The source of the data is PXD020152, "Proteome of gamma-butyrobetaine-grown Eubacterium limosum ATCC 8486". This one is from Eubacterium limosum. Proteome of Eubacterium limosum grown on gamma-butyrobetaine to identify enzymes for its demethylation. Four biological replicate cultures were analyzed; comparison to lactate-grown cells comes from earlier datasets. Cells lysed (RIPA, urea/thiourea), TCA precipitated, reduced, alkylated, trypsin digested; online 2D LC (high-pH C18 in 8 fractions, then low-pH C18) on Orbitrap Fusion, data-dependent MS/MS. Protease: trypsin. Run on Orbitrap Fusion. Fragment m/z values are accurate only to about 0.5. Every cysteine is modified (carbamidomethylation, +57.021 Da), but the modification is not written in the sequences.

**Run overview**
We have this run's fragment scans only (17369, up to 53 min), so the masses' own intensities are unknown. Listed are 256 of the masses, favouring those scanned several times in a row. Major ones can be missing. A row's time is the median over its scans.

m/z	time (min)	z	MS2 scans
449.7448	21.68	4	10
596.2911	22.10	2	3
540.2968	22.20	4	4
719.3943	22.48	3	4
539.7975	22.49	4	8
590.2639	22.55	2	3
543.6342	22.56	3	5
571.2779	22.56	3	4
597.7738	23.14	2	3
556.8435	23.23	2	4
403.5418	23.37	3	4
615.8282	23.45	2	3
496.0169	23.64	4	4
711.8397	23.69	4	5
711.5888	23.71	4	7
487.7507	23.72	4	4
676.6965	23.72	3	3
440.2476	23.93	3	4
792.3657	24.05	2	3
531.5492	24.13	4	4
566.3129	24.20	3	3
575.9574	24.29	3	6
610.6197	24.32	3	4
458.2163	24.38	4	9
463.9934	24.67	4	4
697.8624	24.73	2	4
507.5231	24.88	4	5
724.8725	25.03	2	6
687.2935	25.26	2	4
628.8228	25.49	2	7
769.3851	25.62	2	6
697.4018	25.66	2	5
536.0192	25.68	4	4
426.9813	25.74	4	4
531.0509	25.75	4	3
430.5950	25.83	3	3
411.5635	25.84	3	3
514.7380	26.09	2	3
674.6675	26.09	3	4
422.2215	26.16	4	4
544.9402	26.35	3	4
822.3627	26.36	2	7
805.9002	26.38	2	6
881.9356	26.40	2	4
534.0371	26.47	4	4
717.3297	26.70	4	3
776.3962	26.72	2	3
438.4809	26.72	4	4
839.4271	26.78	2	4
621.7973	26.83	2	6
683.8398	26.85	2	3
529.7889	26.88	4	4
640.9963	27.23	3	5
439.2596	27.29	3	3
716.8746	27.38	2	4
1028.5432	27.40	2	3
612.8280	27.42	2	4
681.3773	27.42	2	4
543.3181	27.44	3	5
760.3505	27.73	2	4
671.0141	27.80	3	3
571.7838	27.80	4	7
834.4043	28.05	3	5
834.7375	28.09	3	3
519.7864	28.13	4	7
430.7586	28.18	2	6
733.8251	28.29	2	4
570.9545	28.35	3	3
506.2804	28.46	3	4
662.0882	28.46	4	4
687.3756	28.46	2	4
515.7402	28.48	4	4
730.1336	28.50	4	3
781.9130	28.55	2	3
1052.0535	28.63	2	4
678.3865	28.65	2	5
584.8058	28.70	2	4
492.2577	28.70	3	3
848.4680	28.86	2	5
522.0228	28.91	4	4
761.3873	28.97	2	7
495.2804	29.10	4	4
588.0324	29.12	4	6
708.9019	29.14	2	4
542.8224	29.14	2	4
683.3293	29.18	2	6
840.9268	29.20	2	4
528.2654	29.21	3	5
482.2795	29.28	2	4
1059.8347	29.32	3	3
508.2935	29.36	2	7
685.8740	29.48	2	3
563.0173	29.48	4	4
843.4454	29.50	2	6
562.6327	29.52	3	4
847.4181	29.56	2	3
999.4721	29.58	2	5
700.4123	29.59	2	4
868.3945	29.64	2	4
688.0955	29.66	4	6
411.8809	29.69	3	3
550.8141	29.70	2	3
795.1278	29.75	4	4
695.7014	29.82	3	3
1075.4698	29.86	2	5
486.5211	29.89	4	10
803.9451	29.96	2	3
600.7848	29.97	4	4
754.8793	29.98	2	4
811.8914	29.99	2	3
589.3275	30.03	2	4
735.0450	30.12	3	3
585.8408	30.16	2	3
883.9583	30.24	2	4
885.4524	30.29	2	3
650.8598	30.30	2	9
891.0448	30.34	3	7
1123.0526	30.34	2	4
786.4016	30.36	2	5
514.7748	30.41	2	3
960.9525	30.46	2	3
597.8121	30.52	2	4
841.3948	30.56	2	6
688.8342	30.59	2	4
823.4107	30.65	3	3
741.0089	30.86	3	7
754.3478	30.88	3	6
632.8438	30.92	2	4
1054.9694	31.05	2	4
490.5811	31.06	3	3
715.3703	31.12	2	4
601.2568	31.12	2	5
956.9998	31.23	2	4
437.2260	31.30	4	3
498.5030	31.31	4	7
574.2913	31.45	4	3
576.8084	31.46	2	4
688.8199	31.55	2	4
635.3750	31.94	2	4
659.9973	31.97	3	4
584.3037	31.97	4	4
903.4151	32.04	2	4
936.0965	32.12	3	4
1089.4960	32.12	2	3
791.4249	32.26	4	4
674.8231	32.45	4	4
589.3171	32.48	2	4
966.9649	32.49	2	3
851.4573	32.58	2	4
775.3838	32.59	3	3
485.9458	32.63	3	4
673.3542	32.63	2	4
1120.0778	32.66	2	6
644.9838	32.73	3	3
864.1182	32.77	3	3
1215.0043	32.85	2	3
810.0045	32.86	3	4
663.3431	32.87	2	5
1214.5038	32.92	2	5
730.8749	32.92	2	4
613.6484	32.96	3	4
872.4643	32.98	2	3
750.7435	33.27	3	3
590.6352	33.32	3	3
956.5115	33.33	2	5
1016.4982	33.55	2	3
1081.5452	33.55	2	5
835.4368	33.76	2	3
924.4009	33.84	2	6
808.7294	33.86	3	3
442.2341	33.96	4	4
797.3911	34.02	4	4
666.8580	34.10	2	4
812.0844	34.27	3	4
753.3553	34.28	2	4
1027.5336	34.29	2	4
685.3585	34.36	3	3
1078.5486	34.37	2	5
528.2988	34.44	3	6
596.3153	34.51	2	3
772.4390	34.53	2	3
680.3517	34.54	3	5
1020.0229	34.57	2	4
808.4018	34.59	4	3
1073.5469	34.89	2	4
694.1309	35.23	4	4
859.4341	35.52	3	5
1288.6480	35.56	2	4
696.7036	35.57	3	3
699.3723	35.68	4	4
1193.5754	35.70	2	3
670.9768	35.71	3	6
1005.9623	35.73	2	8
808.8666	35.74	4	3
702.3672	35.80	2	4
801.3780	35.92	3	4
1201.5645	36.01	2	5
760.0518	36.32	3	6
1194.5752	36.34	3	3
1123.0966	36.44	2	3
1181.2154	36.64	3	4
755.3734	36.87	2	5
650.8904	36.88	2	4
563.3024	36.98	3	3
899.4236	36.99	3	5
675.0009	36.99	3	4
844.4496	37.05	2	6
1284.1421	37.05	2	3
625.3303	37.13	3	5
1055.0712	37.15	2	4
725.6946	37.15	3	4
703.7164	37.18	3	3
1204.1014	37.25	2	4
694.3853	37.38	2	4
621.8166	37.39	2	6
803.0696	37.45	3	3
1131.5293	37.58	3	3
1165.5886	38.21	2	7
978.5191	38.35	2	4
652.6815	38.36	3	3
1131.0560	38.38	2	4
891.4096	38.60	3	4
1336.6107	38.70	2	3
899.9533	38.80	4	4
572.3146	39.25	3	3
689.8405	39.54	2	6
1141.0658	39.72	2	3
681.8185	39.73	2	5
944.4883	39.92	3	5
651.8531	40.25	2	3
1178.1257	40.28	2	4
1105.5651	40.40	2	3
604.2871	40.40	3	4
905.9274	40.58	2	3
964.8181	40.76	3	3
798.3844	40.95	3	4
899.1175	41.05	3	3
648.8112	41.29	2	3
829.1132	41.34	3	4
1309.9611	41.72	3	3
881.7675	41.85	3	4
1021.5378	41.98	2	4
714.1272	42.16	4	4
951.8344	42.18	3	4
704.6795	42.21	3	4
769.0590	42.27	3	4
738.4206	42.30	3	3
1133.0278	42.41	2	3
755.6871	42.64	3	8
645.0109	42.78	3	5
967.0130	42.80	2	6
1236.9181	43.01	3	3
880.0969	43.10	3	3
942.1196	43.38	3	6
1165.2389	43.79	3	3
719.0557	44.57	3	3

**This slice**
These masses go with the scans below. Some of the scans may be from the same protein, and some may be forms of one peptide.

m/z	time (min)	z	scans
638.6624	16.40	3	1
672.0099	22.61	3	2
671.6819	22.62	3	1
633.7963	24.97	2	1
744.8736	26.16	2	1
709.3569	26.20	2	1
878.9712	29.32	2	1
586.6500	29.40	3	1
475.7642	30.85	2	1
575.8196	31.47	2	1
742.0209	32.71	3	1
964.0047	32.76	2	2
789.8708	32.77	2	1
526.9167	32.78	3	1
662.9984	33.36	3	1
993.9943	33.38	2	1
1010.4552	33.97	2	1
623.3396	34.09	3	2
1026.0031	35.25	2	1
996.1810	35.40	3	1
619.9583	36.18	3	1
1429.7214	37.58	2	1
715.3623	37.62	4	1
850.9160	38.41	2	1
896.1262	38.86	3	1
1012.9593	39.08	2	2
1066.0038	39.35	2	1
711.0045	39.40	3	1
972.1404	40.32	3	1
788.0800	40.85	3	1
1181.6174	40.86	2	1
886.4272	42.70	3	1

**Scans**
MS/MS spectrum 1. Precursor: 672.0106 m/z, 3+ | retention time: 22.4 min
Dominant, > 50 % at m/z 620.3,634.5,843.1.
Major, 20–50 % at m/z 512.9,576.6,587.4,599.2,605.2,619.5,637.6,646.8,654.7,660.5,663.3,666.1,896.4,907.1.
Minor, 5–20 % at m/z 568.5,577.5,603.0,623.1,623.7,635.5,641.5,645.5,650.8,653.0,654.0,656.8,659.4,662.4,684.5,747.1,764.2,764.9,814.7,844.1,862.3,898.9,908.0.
Annotated peaks: y9++ 512.9, y5 587.4, y16+++ 605.2, y11++ 634.5, y13++ or b14++ 764.2, y14++ 814.7, y15++ 843.1, b8 862.3, y8 896.4, y16++ 907.1
Plausible peptides: {"SNQGTCVN(deam)QKPLVVQGQR": "85%", "SNQGTCVNQ(deam)KPLVVQGQR": "10%"}
The peaks do not settle the modification site.
Source protein: DNA-directed RNA polymerase subunit beta (rpoB, A0AAC9W5P9)

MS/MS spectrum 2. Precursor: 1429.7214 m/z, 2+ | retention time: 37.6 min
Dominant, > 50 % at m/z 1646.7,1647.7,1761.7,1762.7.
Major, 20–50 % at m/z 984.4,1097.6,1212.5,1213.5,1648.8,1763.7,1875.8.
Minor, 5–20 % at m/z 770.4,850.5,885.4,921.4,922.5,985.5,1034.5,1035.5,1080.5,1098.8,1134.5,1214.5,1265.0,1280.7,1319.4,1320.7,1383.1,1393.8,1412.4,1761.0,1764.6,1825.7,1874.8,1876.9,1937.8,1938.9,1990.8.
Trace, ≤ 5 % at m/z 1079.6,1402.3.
Annotated peaks: b8 770.4, y7 850.5, b9 885.4, y8 921.4, b10 984.4, b10 iso1 985.5, y9 1034.5, b11-H2O 1079.6, b11-NH3 1080.5, b11 1097.6, b11 iso1 1098.8, b12 1212.5, b12 iso1 1213.5, y12 1319.4, y15 1646.7, y15 iso1 1647.7, y16 1761.7, y16 iso1 1762.7, y17 1874.8, b19 1937.8, b19 iso1 1938.9, b20-H2O 1990.8
Plausible peptides: {"ITGQVAAEDVIDPETGEVLAEEGQIFK": "90%"}
Source protein: DNA-directed RNA polymerase subunit beta (rpoB, A0AAC9W5P9)

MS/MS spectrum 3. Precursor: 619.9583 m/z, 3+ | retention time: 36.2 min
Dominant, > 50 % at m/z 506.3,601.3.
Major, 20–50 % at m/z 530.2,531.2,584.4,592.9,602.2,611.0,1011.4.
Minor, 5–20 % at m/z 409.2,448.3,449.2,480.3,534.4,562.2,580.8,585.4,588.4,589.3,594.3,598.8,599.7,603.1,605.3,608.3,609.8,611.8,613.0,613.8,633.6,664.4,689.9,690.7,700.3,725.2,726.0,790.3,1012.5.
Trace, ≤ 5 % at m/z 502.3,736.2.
Annotated peaks: y3 409.2, y4 480.3, b4 506.3, b5 605.3, y6 664.4, b12++ 689.9, b13++ 725.2, b6 736.2
Plausible peptides: {"FNDEVMVETEAIAFDK": "90%"}
Source protein: Acyl-[acyl-carrier-protein] thioesterase (B2M23_00620, A0AAC9QQZ7)

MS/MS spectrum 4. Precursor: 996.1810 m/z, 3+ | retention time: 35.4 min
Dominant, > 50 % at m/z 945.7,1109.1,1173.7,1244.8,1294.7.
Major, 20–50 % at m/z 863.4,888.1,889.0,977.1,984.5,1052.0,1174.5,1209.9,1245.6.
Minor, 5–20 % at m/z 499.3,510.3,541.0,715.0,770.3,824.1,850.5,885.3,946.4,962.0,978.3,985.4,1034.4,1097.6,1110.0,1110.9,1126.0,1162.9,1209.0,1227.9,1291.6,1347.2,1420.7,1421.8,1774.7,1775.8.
Relative to scan 2, this peptide measures about 128.09 Da heavier. Shared peaks include scan 2's b9, b10 and b11. Moved by the same mass: that scan's y15 to 1774.7 (y16 here).
Annotated peaks: b5 499.3, b8 or b15++ 770.3, b17++ or y24+++ 863.4, b9 885.3, y16++ 888.1, y17++ 945.7, b10 984.5, b10 iso1 985.4, y19++ 1052.0, b11 1097.6, y20++ 1109.1, y21++ 1173.7, y22++ 1209.0, y23++ 1244.8, b13-H2O 1291.6, b27++ or b14-H2O 1420.7, y16 1774.7, y16 iso1 1775.8
Plausible peptides: {"ITGQVAAEDVIDPETGEVLAEEGQIFKK": "90%"}
Source protein: DNA-directed RNA polymerase subunit beta (rpoB, A0AAC9W5P9)

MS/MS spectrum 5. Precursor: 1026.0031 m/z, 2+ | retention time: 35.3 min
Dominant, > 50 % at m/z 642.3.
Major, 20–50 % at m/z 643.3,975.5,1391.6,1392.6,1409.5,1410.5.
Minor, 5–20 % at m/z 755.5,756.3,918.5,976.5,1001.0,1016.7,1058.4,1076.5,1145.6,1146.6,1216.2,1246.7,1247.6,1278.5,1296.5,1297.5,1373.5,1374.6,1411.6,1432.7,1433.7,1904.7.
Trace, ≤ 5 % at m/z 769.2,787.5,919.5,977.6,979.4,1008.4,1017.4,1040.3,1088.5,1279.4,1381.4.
Annotated peaks: y6 642.3, y6 iso1 643.3, y7 755.5, y7 iso1 756.3, y8 918.5, y8 iso1 919.5, y9 975.5, y9 iso1 976.5, b10-H2O 1058.4, b10 1076.5, y10 1088.5, y11 1145.6, y11 iso1 1146.6, y12 1246.7, y12 iso1 1247.6, b12-H2O 1278.5, b12-H2O iso1 1279.4, b12 1296.5, b13-H2O 1391.6, b13-H2O iso1 1392.6, b13 1409.5, b13 iso1 1410.5, y13 1432.7
Plausible peptides: {"STEDGEWTGLGYIPGEIVK": "99%"}
Source protein: Imidazole glycerol phosphate synthase subunit HisH (hisH, A0AAC9QS64)

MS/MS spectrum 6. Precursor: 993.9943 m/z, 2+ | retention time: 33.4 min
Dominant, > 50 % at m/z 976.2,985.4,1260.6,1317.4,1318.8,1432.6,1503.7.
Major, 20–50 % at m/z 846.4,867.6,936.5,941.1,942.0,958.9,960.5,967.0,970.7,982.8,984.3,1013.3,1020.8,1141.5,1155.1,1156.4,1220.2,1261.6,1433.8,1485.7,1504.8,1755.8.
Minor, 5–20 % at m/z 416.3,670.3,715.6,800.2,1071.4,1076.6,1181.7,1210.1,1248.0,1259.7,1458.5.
Annotated peaks: y4 416.3, b7 670.3, y8 846.4, y19++ 958.9, p-H2O++ 985.4, y10 1076.6, b12 1141.5, y12 1260.6, y12 iso1 1261.6, y13 1317.4, y14 1432.6, y14 iso1 1433.8, b15 1458.5, y15-H2O 1485.7, y15 1503.7, y15 iso1 1504.8, b18 1755.8
Plausible peptides: {"AGEIIADGPSTEMGELALGR": "99%"}
Source protein: DNA-directed RNA polymerase subunit beta (rpoB, A0AAC9W5P9)

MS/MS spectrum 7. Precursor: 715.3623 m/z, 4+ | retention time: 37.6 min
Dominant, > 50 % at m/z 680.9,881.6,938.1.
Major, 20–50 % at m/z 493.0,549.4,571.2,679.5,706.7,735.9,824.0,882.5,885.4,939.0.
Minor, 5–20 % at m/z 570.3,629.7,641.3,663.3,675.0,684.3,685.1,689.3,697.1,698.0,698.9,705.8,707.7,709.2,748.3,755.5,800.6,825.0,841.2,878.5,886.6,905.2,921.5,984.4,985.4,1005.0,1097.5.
The same neutral mass as scan 2, in a different charge state and at about the same time. Recurring here: scan 2's b9, b10, b11 and y8.
Annotated peaks: b6 570.3, b7 641.3, y15++ 824.0, y16++ 881.6, b9 885.4, b9 iso1 886.6, y8 921.5, y17++ 938.1, b10 984.4, b20++ 1005.0, b11 1097.5
Plausible peptides: {"ITGQVAAEDVIDPETGEVLAEEGQIFK": "90%"}
Source protein: DNA-directed RNA polymerase subunit beta (rpoB, A0AAC9W5P9)

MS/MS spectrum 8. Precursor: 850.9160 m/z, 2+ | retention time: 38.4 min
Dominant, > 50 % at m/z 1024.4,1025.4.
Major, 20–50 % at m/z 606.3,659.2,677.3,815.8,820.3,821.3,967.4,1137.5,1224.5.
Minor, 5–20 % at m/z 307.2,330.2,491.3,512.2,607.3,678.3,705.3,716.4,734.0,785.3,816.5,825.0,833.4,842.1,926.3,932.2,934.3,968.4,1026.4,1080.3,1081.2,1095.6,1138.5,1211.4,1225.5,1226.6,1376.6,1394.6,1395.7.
Annotated peaks: y2 307.2, b3-H2O 330.2, y4 491.3, y5 606.3, y5 iso1 607.3, b6-H2O 659.2, b6 677.3, b6 iso1 678.3, y6 705.3, b7-H2O 716.4, y13++ 734.0, y7 820.3, y7 iso1 821.3, p-H2O++ 842.1, y8 967.4, y8 iso1 968.4, y9 1024.4, y9 iso1 1025.4, b10 1095.6, y10 1137.5, y10 iso1 1138.5, y11 1224.5, y11 iso1 1225.5, b13-H2O 1376.6, b13 1394.6, b13 iso1 1395.7
Plausible peptides: {"FSLESLGFDVDAICK": "99%"}
Source protein: Filamentous hemagglutinin (B2M23_11435, A0AAC9W3P8)

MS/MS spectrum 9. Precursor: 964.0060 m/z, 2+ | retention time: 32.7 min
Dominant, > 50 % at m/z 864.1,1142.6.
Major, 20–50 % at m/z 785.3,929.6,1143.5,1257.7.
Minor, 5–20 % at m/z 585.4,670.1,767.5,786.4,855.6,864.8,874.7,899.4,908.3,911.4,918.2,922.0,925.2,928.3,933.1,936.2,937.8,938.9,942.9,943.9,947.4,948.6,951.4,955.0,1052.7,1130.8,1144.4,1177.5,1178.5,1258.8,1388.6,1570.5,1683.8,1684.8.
Annotated peaks: b6 670.1, b7-H2O 767.5, b7 785.3, b7 iso1 786.4, y17++ 864.1, a9 911.4, p-H2O++ 955.0, y12 1142.6, y12 iso1 1143.5, y13 1257.7, y13 iso1 1258.8, y14 1388.6, b16 1570.5, b17 1683.8, b17 iso1 1684.8
Plausible peptides: {"ISPQLMDPGPGYGGSILPK": "90%"}
Source protein: UDP-glucose 6-dehydrogenase (B2M23_05955, A0AAC9W2K0)

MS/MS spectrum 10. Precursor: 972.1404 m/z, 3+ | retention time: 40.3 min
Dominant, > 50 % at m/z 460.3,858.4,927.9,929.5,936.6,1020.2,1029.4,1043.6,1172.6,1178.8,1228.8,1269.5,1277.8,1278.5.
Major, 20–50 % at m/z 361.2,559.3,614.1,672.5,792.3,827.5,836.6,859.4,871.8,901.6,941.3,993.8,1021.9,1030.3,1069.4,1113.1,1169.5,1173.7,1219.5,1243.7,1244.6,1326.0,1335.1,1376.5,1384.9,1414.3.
Annotated peaks: y3 361.2, y4 460.3, y5 559.3, y6 672.5, b14-H2O++ 827.5, b14++ 836.6, y8 858.4, y8 iso1 859.4, b15++ 871.8, y9 929.5, b16++ 936.6, b17++ 993.8, b18++ 1029.4, y10 1043.6, b20-H2O++ 1113.1, y11 1172.6, y11 iso1 1173.7, b21++ 1178.8, y12 1243.7, y12 iso1 1244.6, b23++ 1277.8, b25-NH3++ 1376.5, b25++ 1384.9
Plausible peptides: {"EKDAITFCDDIYEAAENADALVVLTK": "90%"}
Source protein: UDP-glucose 6-dehydrogenase (B2M23_05955, A0AAC9W2K0)

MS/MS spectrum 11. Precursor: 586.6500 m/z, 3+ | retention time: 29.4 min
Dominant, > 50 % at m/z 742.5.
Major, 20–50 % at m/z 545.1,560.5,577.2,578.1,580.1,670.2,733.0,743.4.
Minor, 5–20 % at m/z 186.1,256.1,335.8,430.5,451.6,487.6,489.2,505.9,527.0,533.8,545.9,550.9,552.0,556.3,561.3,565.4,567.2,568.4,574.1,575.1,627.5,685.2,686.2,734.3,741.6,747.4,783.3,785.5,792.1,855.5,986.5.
Annotated peaks: b3-H2O 256.1, y4 489.2, b11++ 505.9, b12-H2O++ 561.3, b15-H2O++ 733.0, y14++ 742.5, y6 747.4, y15++ 792.1
Plausible peptides: {"SSVPPGSSVVIEETIQK with an M+1 precursor": "90%"}
Source protein: UDP-glucose 6-dehydrogenase (B2M23_05955, A0AAC9W2K0)

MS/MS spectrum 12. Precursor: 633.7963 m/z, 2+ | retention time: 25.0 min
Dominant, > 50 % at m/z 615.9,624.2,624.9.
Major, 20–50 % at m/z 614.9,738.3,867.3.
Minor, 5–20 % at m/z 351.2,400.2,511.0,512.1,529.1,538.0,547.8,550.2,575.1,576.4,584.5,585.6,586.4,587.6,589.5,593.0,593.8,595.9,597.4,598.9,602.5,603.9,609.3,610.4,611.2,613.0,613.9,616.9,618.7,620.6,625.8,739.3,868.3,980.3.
Annotated peaks: y3 351.2, b4 400.2, b5-NH3 512.1, b5 529.1, y9++ 547.8, y5 609.3, p-H2O++ 624.9, y6 738.3, y6 iso1 739.3, y7 867.3, y7 iso1 868.3, y8 980.3
Plausible peptides: {"ATNLEEEEGFK": "99%"}
Source protein: Filamentous hemagglutinin (B2M23_11435, A0AAC9W3P8)

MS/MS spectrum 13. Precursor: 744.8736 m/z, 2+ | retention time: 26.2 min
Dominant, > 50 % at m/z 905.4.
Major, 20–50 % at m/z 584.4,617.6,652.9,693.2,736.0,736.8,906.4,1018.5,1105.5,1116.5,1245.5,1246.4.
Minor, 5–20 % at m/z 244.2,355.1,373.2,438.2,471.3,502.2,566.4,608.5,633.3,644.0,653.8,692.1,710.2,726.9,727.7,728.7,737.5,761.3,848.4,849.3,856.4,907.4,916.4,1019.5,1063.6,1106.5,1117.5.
Annotated peaks: y2 244.2, y3-H2O 355.1, y3 373.2, b5 471.3, y4 502.2, b6-H2O 566.4, b6 584.4, y11++ 617.6, y5 633.3, y12++ 652.9, p-H2O++ 736.0, y6 761.3, y7 848.4, y7 iso1 849.3, b9 856.4, y8 905.4, y8 iso1 906.4, y9 1018.5, y9 iso1 1019.5, y10 1105.5, y10 iso1 1106.5, b11 1116.5, b11 iso1 1117.5, b12 1245.5, b12 iso1 1246.4
Plausible peptides: {"AIAQSIGSQMEEPK": "99%"}
Source protein: UDP-glucose 6-dehydrogenase (B2M23_05955, A0AAC9W2K0)

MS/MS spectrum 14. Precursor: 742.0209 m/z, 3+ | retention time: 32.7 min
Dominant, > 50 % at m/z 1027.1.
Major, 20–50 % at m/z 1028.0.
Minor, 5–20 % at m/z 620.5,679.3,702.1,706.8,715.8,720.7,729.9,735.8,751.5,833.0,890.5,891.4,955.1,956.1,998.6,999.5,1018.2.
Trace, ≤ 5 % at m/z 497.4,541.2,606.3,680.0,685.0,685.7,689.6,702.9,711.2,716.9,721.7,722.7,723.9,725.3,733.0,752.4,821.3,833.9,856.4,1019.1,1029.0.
Annotated peaks: y8++ 497.4, y10++ 620.5, y11++ 702.1, y13++ 833.0, y14++ 890.5, y15++ 955.1, y16++ 998.6, y17-H2O++ 1018.2, y17++ 1027.1
Plausible peptides: {"GIGSEDYVYFVHSYYAQPK with an M+1 precursor": "99%"}
Source protein: Imidazole glycerol phosphate synthase subunit HisH (hisH, A0AAC9QS64)

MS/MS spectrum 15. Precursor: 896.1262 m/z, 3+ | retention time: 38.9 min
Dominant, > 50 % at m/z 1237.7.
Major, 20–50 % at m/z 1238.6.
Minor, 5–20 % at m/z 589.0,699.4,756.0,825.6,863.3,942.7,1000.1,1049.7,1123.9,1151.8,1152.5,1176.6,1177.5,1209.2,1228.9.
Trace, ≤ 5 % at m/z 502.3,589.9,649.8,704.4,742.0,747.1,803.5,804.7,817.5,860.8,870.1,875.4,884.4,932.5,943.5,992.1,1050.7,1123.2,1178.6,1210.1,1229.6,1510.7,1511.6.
Annotated peaks: y4 502.3, y10++ 589.0, b13++ 699.4, y6 704.4, b14++ 756.0, b8 803.5, b8 iso1 804.7, y22+++ 825.6, y8 932.5, y16++ 942.7, b18++ 992.1, y17++ 1000.1, y18++ 1049.7, y19++ 1123.2, y20++ 1151.8, y10 1176.6, y10 iso1 1177.5, y21++ 1209.2, y22++ 1237.7, b14 1510.7, b14 iso1 1511.6
Plausible peptides: {"VIGN(deam)GFVDIHTQDIPFDISDLEIK": "95%"}
Source protein: DNA-directed RNA polymerase subunit beta (rpoB, A0AAC9W5P9)

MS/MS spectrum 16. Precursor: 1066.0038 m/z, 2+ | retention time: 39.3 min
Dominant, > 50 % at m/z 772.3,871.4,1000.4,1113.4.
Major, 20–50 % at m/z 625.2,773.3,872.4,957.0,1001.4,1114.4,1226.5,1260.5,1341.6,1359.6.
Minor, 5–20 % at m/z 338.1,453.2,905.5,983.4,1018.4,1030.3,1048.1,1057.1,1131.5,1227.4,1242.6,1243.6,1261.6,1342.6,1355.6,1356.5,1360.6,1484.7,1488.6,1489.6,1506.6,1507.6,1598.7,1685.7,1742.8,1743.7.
Annotated peaks: y2 338.1, y3 453.2, y5 625.2, y6 772.3, y6 iso1 773.3, y7 871.4, y7 iso1 872.4, b9 905.5, y17++ 957.0, y8-NH3 983.4, y8 1000.4, b10 1018.4, y18++ 1030.3, p-H2O++ 1057.1, y9 1113.4, y9 iso1 1114.4, b11 1131.5, y10 1226.5, y10 iso1 1227.4, b12-H2O 1242.6, b12-H2O iso1 1243.6, b12 1260.5, b12 iso1 1261.6, b13-H2O 1341.6, y11 1355.6, y11 iso1 1356.5, b13 1359.6, b13 iso1 1360.6, y12 1484.7, b14-H2O 1488.6, b14-NH3 1489.6, b14 1506.6, b14 iso1 1507.6, y13 1598.7, y14 1685.7, y15 1742.8, y15 iso1 1743.7
Plausible peptides: {"AFGLGSNEEILEVFGDDYR": "99%"}
Source protein: DNA-directed RNA polymerase subunit beta (rpoB, A0AAC9W5P9)

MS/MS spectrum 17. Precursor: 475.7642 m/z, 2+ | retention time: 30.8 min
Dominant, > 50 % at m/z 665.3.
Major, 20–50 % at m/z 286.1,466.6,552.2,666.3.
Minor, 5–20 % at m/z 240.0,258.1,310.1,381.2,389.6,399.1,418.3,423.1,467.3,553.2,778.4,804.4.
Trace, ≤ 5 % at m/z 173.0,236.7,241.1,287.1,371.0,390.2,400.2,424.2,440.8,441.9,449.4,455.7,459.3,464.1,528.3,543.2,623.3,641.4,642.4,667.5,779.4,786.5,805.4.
Annotated peaks: b2 173.0, a3 258.1, b3 286.1, y2 310.1, b4 399.1, b4 iso1 400.2, y7++ 418.3, y3 423.1, y3 iso1 424.2, p-H2O++ 466.6, b5 528.3, y4 552.2, y4 iso1 553.2, b6-H2O 623.3, b6 641.4, y5 665.3, y5 iso1 666.3, y6 778.4, y6 iso1 779.4, b7-H2O 786.5, b7 804.4, b7 iso1 805.4
Plausible peptides: {"DGLLEIYK": "99%"}
Source protein: DNA-directed RNA polymerase subunit beta (rpoB, A0AAC9W5P9)

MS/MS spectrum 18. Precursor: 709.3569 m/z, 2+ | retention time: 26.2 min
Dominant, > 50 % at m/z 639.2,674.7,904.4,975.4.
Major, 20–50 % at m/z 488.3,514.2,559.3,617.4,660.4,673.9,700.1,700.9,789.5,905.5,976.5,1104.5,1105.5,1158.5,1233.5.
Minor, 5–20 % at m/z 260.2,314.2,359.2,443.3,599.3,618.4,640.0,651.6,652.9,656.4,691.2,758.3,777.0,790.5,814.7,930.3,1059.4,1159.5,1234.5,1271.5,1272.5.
Annotated peaks: y2 260.2, b3 314.2, y3 359.2, b4 443.3, y4 488.3, b5 514.2, y5 559.3, y11++ 617.4, y12++ 652.9, y6 660.4, p-H2O++ 700.1, b7 758.3, y7 789.5, y7 iso1 790.5, y8 904.4, y8 iso1 905.5, b9 930.3, y9 975.4, y9 iso1 976.5, b10 1059.4, y10 1104.5, y10 iso1 1105.5, b11 1158.5, b11 iso1 1159.5, y11 1233.5, y11 iso1 1234.5, b12 1271.5, b12 iso1 1272.5
Plausible peptides: {"IAEEADETAEVLK": "99%"}
Source protein: UDP-glucose 6-dehydrogenase (B2M23_05955, A0AAC9W2K0)

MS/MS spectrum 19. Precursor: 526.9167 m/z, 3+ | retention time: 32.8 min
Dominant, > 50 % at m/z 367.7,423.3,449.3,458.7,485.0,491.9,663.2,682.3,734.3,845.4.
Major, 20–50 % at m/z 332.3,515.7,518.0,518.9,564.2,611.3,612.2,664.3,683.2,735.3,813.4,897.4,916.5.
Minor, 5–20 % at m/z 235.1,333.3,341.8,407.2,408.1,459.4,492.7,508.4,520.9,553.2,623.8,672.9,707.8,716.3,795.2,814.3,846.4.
Annotated peaks: b2 235.1, y6++ 341.8, b7++ 367.7, y7++ 423.3, b8++ 449.3, y8++ 458.7, b9++ 485.0, y9++ 508.4, p-H2O+++ 520.9, b5 564.2, y5 611.3, y5 iso1 612.2, b11++ 623.8, b6 663.2, y12++ 672.9, y6 682.3, y6 iso1 683.2, b13-H2O++ 707.8, b7-H2O 716.3, b7 734.3, b7 iso1 735.3, y7 845.4, y7 iso1 846.4, b8 897.4, y8 916.5
Plausible peptides: {"SFDDVVAYADYSVK": "99%"}
Source protein: Imidazole glycerol phosphate synthase subunit HisH (hisH, A0AAC9QS64)

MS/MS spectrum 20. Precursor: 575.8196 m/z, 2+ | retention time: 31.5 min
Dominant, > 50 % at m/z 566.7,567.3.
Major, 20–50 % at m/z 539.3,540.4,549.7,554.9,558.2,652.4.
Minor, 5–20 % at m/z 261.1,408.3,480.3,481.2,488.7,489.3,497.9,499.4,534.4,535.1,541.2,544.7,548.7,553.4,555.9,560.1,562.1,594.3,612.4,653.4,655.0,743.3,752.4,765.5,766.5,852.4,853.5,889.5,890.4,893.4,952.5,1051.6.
Annotated peaks: y3 408.3, y8++ 497.9, b5 499.4, y4 539.3, p-H2O++ 566.7, b6-H2O 594.3, b6 612.4, y5 652.4, y5 iso1 653.4, y6 765.5, y6 iso1 766.5, y9 1051.6
Plausible peptides: {"VGTQLLMNFK": "98%"}
Source protein: Imidazole glycerol phosphate synthase subunit HisH (hisH, A0AAC9QS64)

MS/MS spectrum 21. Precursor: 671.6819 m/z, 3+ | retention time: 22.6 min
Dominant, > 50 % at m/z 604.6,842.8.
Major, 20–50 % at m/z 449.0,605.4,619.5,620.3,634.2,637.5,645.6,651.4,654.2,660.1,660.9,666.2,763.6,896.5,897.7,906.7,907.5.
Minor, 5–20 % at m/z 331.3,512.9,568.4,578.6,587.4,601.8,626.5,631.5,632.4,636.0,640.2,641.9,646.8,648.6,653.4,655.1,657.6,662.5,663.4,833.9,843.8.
Compared with scan 1, the neutral mass is about 0.99 Da lighter. Shared peaks include that scan's y5, y8, y9++, y11++, y15++ and y16++.
Annotated peaks: y8++ 449.0, y9++ 512.9, y5 587.4, y11++ 634.2, y13++ or b14++ 763.6, y15++ 842.8, y8 896.5, y16++ 906.7
Plausible peptides: {"SNQGTCVNQKPLVVQGQR": "90%"}
Source protein: DNA-directed RNA polymerase subunit beta (rpoB, A0AAC9W5P9)

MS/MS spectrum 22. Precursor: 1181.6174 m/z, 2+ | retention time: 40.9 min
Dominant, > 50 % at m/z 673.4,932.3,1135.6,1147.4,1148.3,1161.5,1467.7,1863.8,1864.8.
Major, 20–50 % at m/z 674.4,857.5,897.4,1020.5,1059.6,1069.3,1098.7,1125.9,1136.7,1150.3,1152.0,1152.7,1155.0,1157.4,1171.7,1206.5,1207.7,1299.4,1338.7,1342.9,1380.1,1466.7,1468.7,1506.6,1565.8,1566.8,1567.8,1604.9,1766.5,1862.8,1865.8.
Annotated peaks: y7 673.4, y7 iso1 674.4, y9 857.5, y10 1020.5, y21-H2O++ 1059.6, y11 1135.6, y11 iso1 1136.7, y12 1206.5, y14 1466.7, y15 1565.8, y15 iso1 1566.8, y18 1862.8
Plausible peptides: {"IIDASPAEVEMADYAISGLVAVK": "90%"}
Source protein: UDP-glucose 6-dehydrogenase (B2M23_05955, A0AAC9W2K0)

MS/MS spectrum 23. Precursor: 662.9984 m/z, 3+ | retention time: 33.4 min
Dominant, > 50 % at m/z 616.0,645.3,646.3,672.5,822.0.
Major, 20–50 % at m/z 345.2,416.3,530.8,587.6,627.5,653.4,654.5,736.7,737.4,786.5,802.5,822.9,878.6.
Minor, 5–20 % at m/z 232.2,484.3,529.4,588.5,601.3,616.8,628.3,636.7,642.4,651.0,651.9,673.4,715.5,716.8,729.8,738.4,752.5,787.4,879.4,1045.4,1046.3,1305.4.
Annotated peaks: y2 232.2, y3 345.2, y4 416.3, b5 484.3, y5 529.4, b13++ 636.7, a7 642.4, y7 715.5, y14++ 716.8, b15++ 729.8, y15++ 752.5, b16++ 786.5, b17++ 822.0, b18++ 878.6
Plausible peptides: {"AGEIIADGPSTEMGELALGR": "90%"}
Source protein: DNA-directed RNA polymerase subunit beta (rpoB, A0AAC9W5P9)

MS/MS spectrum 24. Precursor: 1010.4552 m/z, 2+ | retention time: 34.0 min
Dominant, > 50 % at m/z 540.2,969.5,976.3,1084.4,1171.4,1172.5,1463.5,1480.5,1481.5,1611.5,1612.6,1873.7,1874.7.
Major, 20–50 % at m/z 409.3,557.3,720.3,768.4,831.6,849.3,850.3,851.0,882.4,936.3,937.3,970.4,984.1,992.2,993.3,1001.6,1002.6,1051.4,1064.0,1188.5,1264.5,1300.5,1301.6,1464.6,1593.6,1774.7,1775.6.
Annotated peaks: y3 409.3, y4 540.2, b5 557.3, b6 720.3, y6 768.4, b7 849.3, b7 iso1 850.3, y7 882.4, b8 936.3, y8 969.5, y8 iso1 970.4, p-H2O++ 1001.6, b9 1051.4, y9 1084.4, y10 1171.4, y10 iso1 1172.5, y11 1300.5, y11 iso1 1301.6, y12 1463.5, y12 iso1 1464.6, b13 1480.5, b13 iso1 1481.5, b14-H2O 1593.6, b14 1611.5, b14 iso1 1612.6, b15 1774.7, b15 iso1 1775.6, b16 1873.7, b16 iso1 1874.7
Plausible peptides: {"GAWLEYESDSNDIMYVK": "99%"}
Source protein: DNA-directed RNA polymerase subunit beta (rpoB, A0AAC9W5P9)

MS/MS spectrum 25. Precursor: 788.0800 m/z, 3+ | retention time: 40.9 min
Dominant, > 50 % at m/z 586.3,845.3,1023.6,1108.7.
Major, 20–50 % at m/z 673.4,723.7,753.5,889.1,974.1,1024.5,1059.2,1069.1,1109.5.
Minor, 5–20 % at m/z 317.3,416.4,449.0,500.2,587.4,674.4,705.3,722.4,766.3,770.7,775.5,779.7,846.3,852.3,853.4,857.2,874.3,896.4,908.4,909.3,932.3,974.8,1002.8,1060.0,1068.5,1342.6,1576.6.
Annotated peaks: y3 317.3, y4 416.4, b5 500.2, y6 586.3, y6 iso1 587.4, y7 673.4, y7 iso1 674.4, b14++ 753.5, b15-H2O++ 779.7, b16++ 845.3, b17++ 889.1, b9 896.4, b18-H2O++ 908.4, y18++ 932.3, b19++ 974.1, b20++ 1023.6, b21++ 1059.2, y21++ 1068.5, b22++ 1108.7, b13 1342.6, b15 1576.6
Plausible peptides: {"IIDASPAEVEMADYAISGLVAVK": "90%"}
Source protein: UDP-glucose 6-dehydrogenase (B2M23_05955, A0AAC9W2K0)

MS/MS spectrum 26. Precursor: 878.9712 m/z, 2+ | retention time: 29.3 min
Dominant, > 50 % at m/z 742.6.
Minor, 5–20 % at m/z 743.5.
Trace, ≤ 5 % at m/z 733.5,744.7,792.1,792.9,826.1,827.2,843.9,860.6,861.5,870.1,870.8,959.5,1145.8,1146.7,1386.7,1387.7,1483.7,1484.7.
Annotated peaks: y14-H2O++ 733.5, y14++ 742.6, y15++ 792.1, y14 1483.7, y14 iso1 1484.7
Plausible peptides: {"SSVPPGSSVVIEETIQK": "90%"}
Source protein: UDP-glucose 6-dehydrogenase (B2M23_05955, A0AAC9W2K0)

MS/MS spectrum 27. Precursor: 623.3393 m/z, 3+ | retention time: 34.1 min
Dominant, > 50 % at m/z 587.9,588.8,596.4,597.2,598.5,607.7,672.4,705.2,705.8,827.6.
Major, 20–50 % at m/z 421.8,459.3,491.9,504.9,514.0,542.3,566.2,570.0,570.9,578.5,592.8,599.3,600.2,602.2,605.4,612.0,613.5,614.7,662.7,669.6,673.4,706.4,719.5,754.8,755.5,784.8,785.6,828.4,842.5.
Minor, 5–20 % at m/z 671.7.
Annotated peaks: y8++ 421.8, y4 459.3, b9-H2O++ 504.9, b9++ 514.0, b10++ 542.3, y11++ 578.5, b5 600.2, y6 672.4, y6 iso1 673.4, b13++ 705.8, b14++ 754.8, y7 785.6, y15++ 827.6, y8 842.5
Plausible peptides: {"DVAWQIQNAGINVVNVK": "99%"}
Source protein: DNA-directed RNA polymerase subunit beta (rpoB, A0AAC9W5P9)

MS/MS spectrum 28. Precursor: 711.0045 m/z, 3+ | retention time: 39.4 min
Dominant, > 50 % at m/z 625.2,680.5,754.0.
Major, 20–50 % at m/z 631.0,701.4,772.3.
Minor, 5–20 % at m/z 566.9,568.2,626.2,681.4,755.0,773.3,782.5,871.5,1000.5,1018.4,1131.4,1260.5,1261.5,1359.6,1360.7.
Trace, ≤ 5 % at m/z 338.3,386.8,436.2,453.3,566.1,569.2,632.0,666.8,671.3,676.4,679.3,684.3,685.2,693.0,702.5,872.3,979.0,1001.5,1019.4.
The same neutral mass as scan 16, at another charge and at about the same time. The peaks in common include scan 16's b10, b11, b12, b13, y2, y5, y6 and y7.
Annotated peaks: y2 338.3, y6++ 386.8, y4 568.2, y4 iso1 569.2, y5 625.2, y5 iso1 626.2, b12++ 631.0, b13-H2O++ 671.3, b13++ 680.5, b14++ 754.0, y6 772.3, y6 iso1 773.3, b15++ 782.5, y7 871.5, y7 iso1 872.3, b18++ 979.0, b10 1018.4, b10 iso1 1019.4, b11 1131.4, b12 1260.5, b12 iso1 1261.5, b13 1359.6, b13 iso1 1360.7
Plausible peptides: {"AFGLGSNEEILEVFGDDYR": "90%"}
Source protein: DNA-directed RNA polymerase subunit beta (rpoB, A0AAC9W5P9)

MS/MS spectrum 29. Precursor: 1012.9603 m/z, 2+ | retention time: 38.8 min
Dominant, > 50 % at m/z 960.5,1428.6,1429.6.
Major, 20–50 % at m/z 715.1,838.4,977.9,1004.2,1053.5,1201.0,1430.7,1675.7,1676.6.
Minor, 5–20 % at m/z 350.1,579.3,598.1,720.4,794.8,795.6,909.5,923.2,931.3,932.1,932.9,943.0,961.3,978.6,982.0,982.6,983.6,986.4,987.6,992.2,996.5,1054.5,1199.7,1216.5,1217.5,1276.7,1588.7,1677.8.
Annotated peaks: b2 350.1, b4-H2O 579.3, y12++ 715.1, y6 720.4, y13++ 794.8, y14++ 838.4, y15++ 931.3, y8 982.6, p-H2O++ 1004.2, y9 1053.5, y9 iso1 1054.5, y10 1216.5, y10 iso1 1217.5, y12 1428.6, y12 iso1 1429.6, y13 1588.7, y14 1675.7, y14 iso1 1676.6
Plausible peptides: {"YWSCPDYAFDEALFLK": "99%"}
Source protein: Filamentous hemagglutinin (B2M23_11435, A0AAC9W3P8)

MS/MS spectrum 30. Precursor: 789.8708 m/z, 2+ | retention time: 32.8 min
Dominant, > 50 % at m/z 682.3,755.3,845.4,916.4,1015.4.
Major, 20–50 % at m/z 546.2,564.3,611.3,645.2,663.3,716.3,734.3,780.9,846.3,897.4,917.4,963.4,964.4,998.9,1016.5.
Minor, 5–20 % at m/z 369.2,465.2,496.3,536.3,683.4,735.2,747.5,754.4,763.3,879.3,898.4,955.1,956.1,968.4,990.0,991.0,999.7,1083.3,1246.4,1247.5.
The same neutral mass as scan 19, in a different charge state and at about the same time. Recurring here: that scan's b5, b6, b7, b8, y5, y6, y7 and y8.
Annotated peaks: b4 465.2, y4 496.3, b5-H2O 546.2, b5 564.3, y5 611.3, b6-H2O 645.2, b6 663.3, y6 682.3, y6 iso1 683.4, b7-H2O 716.3, b7 734.3, b7 iso1 735.2, p-H2O++ 780.9, y7 845.4, y7 iso1 846.3, b8-H2O 879.3, b8 897.4, y8 916.4, y8 iso1 917.4, b9 968.4, y9 1015.4, y9 iso1 1016.5, b10 1083.3, b11 1246.4, b11 iso1 1247.5
Plausible peptides: {"SFDDVVAYADYSVK": "99%"}
Source protein: Imidazole glycerol phosphate synthase subunit HisH (hisH, A0AAC9QS64)

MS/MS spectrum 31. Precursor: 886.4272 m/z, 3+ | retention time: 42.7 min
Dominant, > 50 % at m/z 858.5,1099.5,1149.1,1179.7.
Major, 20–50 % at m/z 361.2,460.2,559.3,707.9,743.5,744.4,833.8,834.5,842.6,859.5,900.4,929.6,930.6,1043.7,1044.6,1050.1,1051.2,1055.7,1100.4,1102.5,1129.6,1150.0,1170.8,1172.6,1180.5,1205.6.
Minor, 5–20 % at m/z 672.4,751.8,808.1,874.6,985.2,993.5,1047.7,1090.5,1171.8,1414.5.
Compared with scan 10, the neutral mass is about 257.14 Da lighter. The peaks in common include that scan's y3, y4, y5, y6, y8, y9, y10 and y11. Shifted by that mass, divided by the ion's charge: that scan's b14++ to 707.9 (b12++ here), b16++ to 808.1 (b14++ here), b18++ to 900.4 (b16++ here), b21++ to 1050.1 (b19++ here), b23++ to 1149.1 (b21++ here).
Annotated peaks: y3 361.2, y4 460.2, y5 559.3, y6 672.4, b12++ 707.9, y7 743.5, y7 iso1 744.4, b14++ 808.1, y8 858.5, b16++ 900.4, y9 929.6, b18++ 993.5, y10 1043.7, y10 iso1 1044.6, b19++ 1050.1, b9 1051.2, y19++ 1055.7, b20-H2O++ 1090.5, b20++ 1099.5, b21++ 1149.1, y11 1172.6, y21++ 1179.7, b22++ 1205.6, b12 1414.5
Plausible peptides: {"DAITFCDDIYEAAENADALVVLTK": "99%"}
Source protein: UDP-glucose 6-dehydrogenase (B2M23_05955, A0AAC9W2K0)

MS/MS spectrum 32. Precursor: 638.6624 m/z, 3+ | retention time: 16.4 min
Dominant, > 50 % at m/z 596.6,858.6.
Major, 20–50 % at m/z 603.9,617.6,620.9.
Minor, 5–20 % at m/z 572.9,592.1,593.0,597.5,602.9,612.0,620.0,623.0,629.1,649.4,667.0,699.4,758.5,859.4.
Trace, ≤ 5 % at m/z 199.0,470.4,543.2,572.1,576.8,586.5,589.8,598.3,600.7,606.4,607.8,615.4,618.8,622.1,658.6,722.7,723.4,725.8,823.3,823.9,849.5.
Annotated peaks: b2 199.0, b5 470.4, b12++ 593.0, y11++ 623.0, y12++ 658.6, y14++ 758.5, y16++ 858.6
Plausible peptides: {"VVAEAEATGNLEFTGHLR": "90%"}
Source protein: UDP-glucose 6-dehydrogenase (B2M23_05955, A0AAC9W2K0)

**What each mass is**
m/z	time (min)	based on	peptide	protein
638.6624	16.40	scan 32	VVAEAEATGNLEFTGHLR	UDP-glucose 6-dehydrogenase (A0AAC9W2K0)
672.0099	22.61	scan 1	SNQGTCVN(deam)QKPLVVQGQR (site uncertain)	rpoB
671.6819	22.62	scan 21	SNQGTCVNQKPLVVQGQR	rpoB
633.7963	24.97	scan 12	ATNLEEEEGFK	Filamentous hemagglutinin (A0AAC9W3P8)
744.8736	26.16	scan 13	AIAQSIGSQMEEPK	UDP-glucose 6-dehydrogenase (A0AAC9W2K0)
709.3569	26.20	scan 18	IAEEADETAEVLK	UDP-glucose 6-dehydrogenase (A0AAC9W2K0)
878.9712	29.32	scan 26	SSVPPGSSVVIEETIQK	UDP-glucose 6-dehydrogenase (A0AAC9W2K0)
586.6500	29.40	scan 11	SSVPPGSSVVIEETIQK with an M+1 precursor	UDP-glucose 6-dehydrogenase (A0AAC9W2K0)
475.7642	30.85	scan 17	DGLLEIYK	rpoB
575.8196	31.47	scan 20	VGTQLLMNFK	hisH
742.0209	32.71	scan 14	GIGSEDYVYFVHSYYAQPK with an M+1 precursor	hisH
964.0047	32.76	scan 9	ISPQLMDPGPGYGGSILPK	UDP-glucose 6-dehydrogenase (A0AAC9W2K0)
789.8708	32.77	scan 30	SFDDVVAYADYSVK	hisH
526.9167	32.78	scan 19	SFDDVVAYADYSVK	hisH
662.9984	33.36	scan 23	AGEIIADGPSTEMGELALGR	rpoB
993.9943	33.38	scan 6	AGEIIADGPSTEMGELALGR	rpoB
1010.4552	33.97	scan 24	GAWLEYESDSNDIMYVK	rpoB
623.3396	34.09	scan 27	DVAWQIQNAGINVVNVK	rpoB
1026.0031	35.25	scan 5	STEDGEWTGLGYIPGEIVK	hisH
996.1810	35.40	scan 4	ITGQVAAEDVIDPETGEVLAEEGQIFKK	rpoB
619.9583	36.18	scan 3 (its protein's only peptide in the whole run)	FNDEVMVETEAIAFDK	Acyl-[acyl-carrier-protein] thioesterase (A0AAC9QQZ7) (rests on one peptide)
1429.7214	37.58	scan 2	ITGQVAAEDVIDPETGEVLAEEGQIFK	rpoB
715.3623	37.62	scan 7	ITGQVAAEDVIDPETGEVLAEEGQIFK	rpoB
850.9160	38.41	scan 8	FSLESLGFDVDAICK	Filamentous hemagglutinin (A0AAC9W3P8)
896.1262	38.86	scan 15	VIGN(deam)GFVDIHTQDIPFDISDLEIK	rpoB
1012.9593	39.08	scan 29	YWSCPDYAFDEALFLK	Filamentous hemagglutinin (A0AAC9W3P8)
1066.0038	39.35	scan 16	AFGLGSNEEILEVFGDDYR	rpoB
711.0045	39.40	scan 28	AFGLGSNEEILEVFGDDYR	rpoB
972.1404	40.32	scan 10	EKDAITFCDDIYEAAENADALVVLTK	UDP-glucose 6-dehydrogenase (A0AAC9W2K0)
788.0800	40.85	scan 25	IIDASPAEVEMADYAISGLVAVK	UDP-glucose 6-dehydrogenase (A0AAC9W2K0)
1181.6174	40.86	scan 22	IIDASPAEVEMADYAISGLVAVK	UDP-glucose 6-dehydrogenase (A0AAC9W2K0)
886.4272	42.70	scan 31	DAITFCDDIYEAAENADALVVLTK	UDP-glucose 6-dehydrogenase (A0AAC9W2K0)

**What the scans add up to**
- Scans 1, 2, 4, 6, 7, 15, 16, 17, 21, 23, 24, 27 and 28: 9 peptides of DNA-directed RNA polymerase subunit beta (rpoB, A0AAC9W5P9). These scans cover residues 166-182, 197-215, 233-240, 287-331, 343-366, 739-756 and 759-778 of its 1227 residues.
- Scans 5, 14, 19, 20 and 30: 4 peptides of Imidazole glycerol phosphate synthase subunit HisH (hisH, A0AAC9QS64). These scans cover residues 89-107, 134-166 and 189-198 of its 202 residues.
- Scans 8, 12 and 29: 3 peptides of Filamentous hemagglutinin (B2M23_11435, A0AAC9W3P8). These scans cover residues 40-55, 146-160 and 491-501 of its 509 residues.
- Scans 9, 10, 11, 13, 18, 22, 25, 26, 31 and 32: 8 peptides of UDP-glucose 6-dehydrogenase (B2M23_05955, A0AAC9W2K0). These scans cover residues 54-71, 101-114, 120-136, 198-220, 251-269, 277-289 and 369-394 of its 440 residues.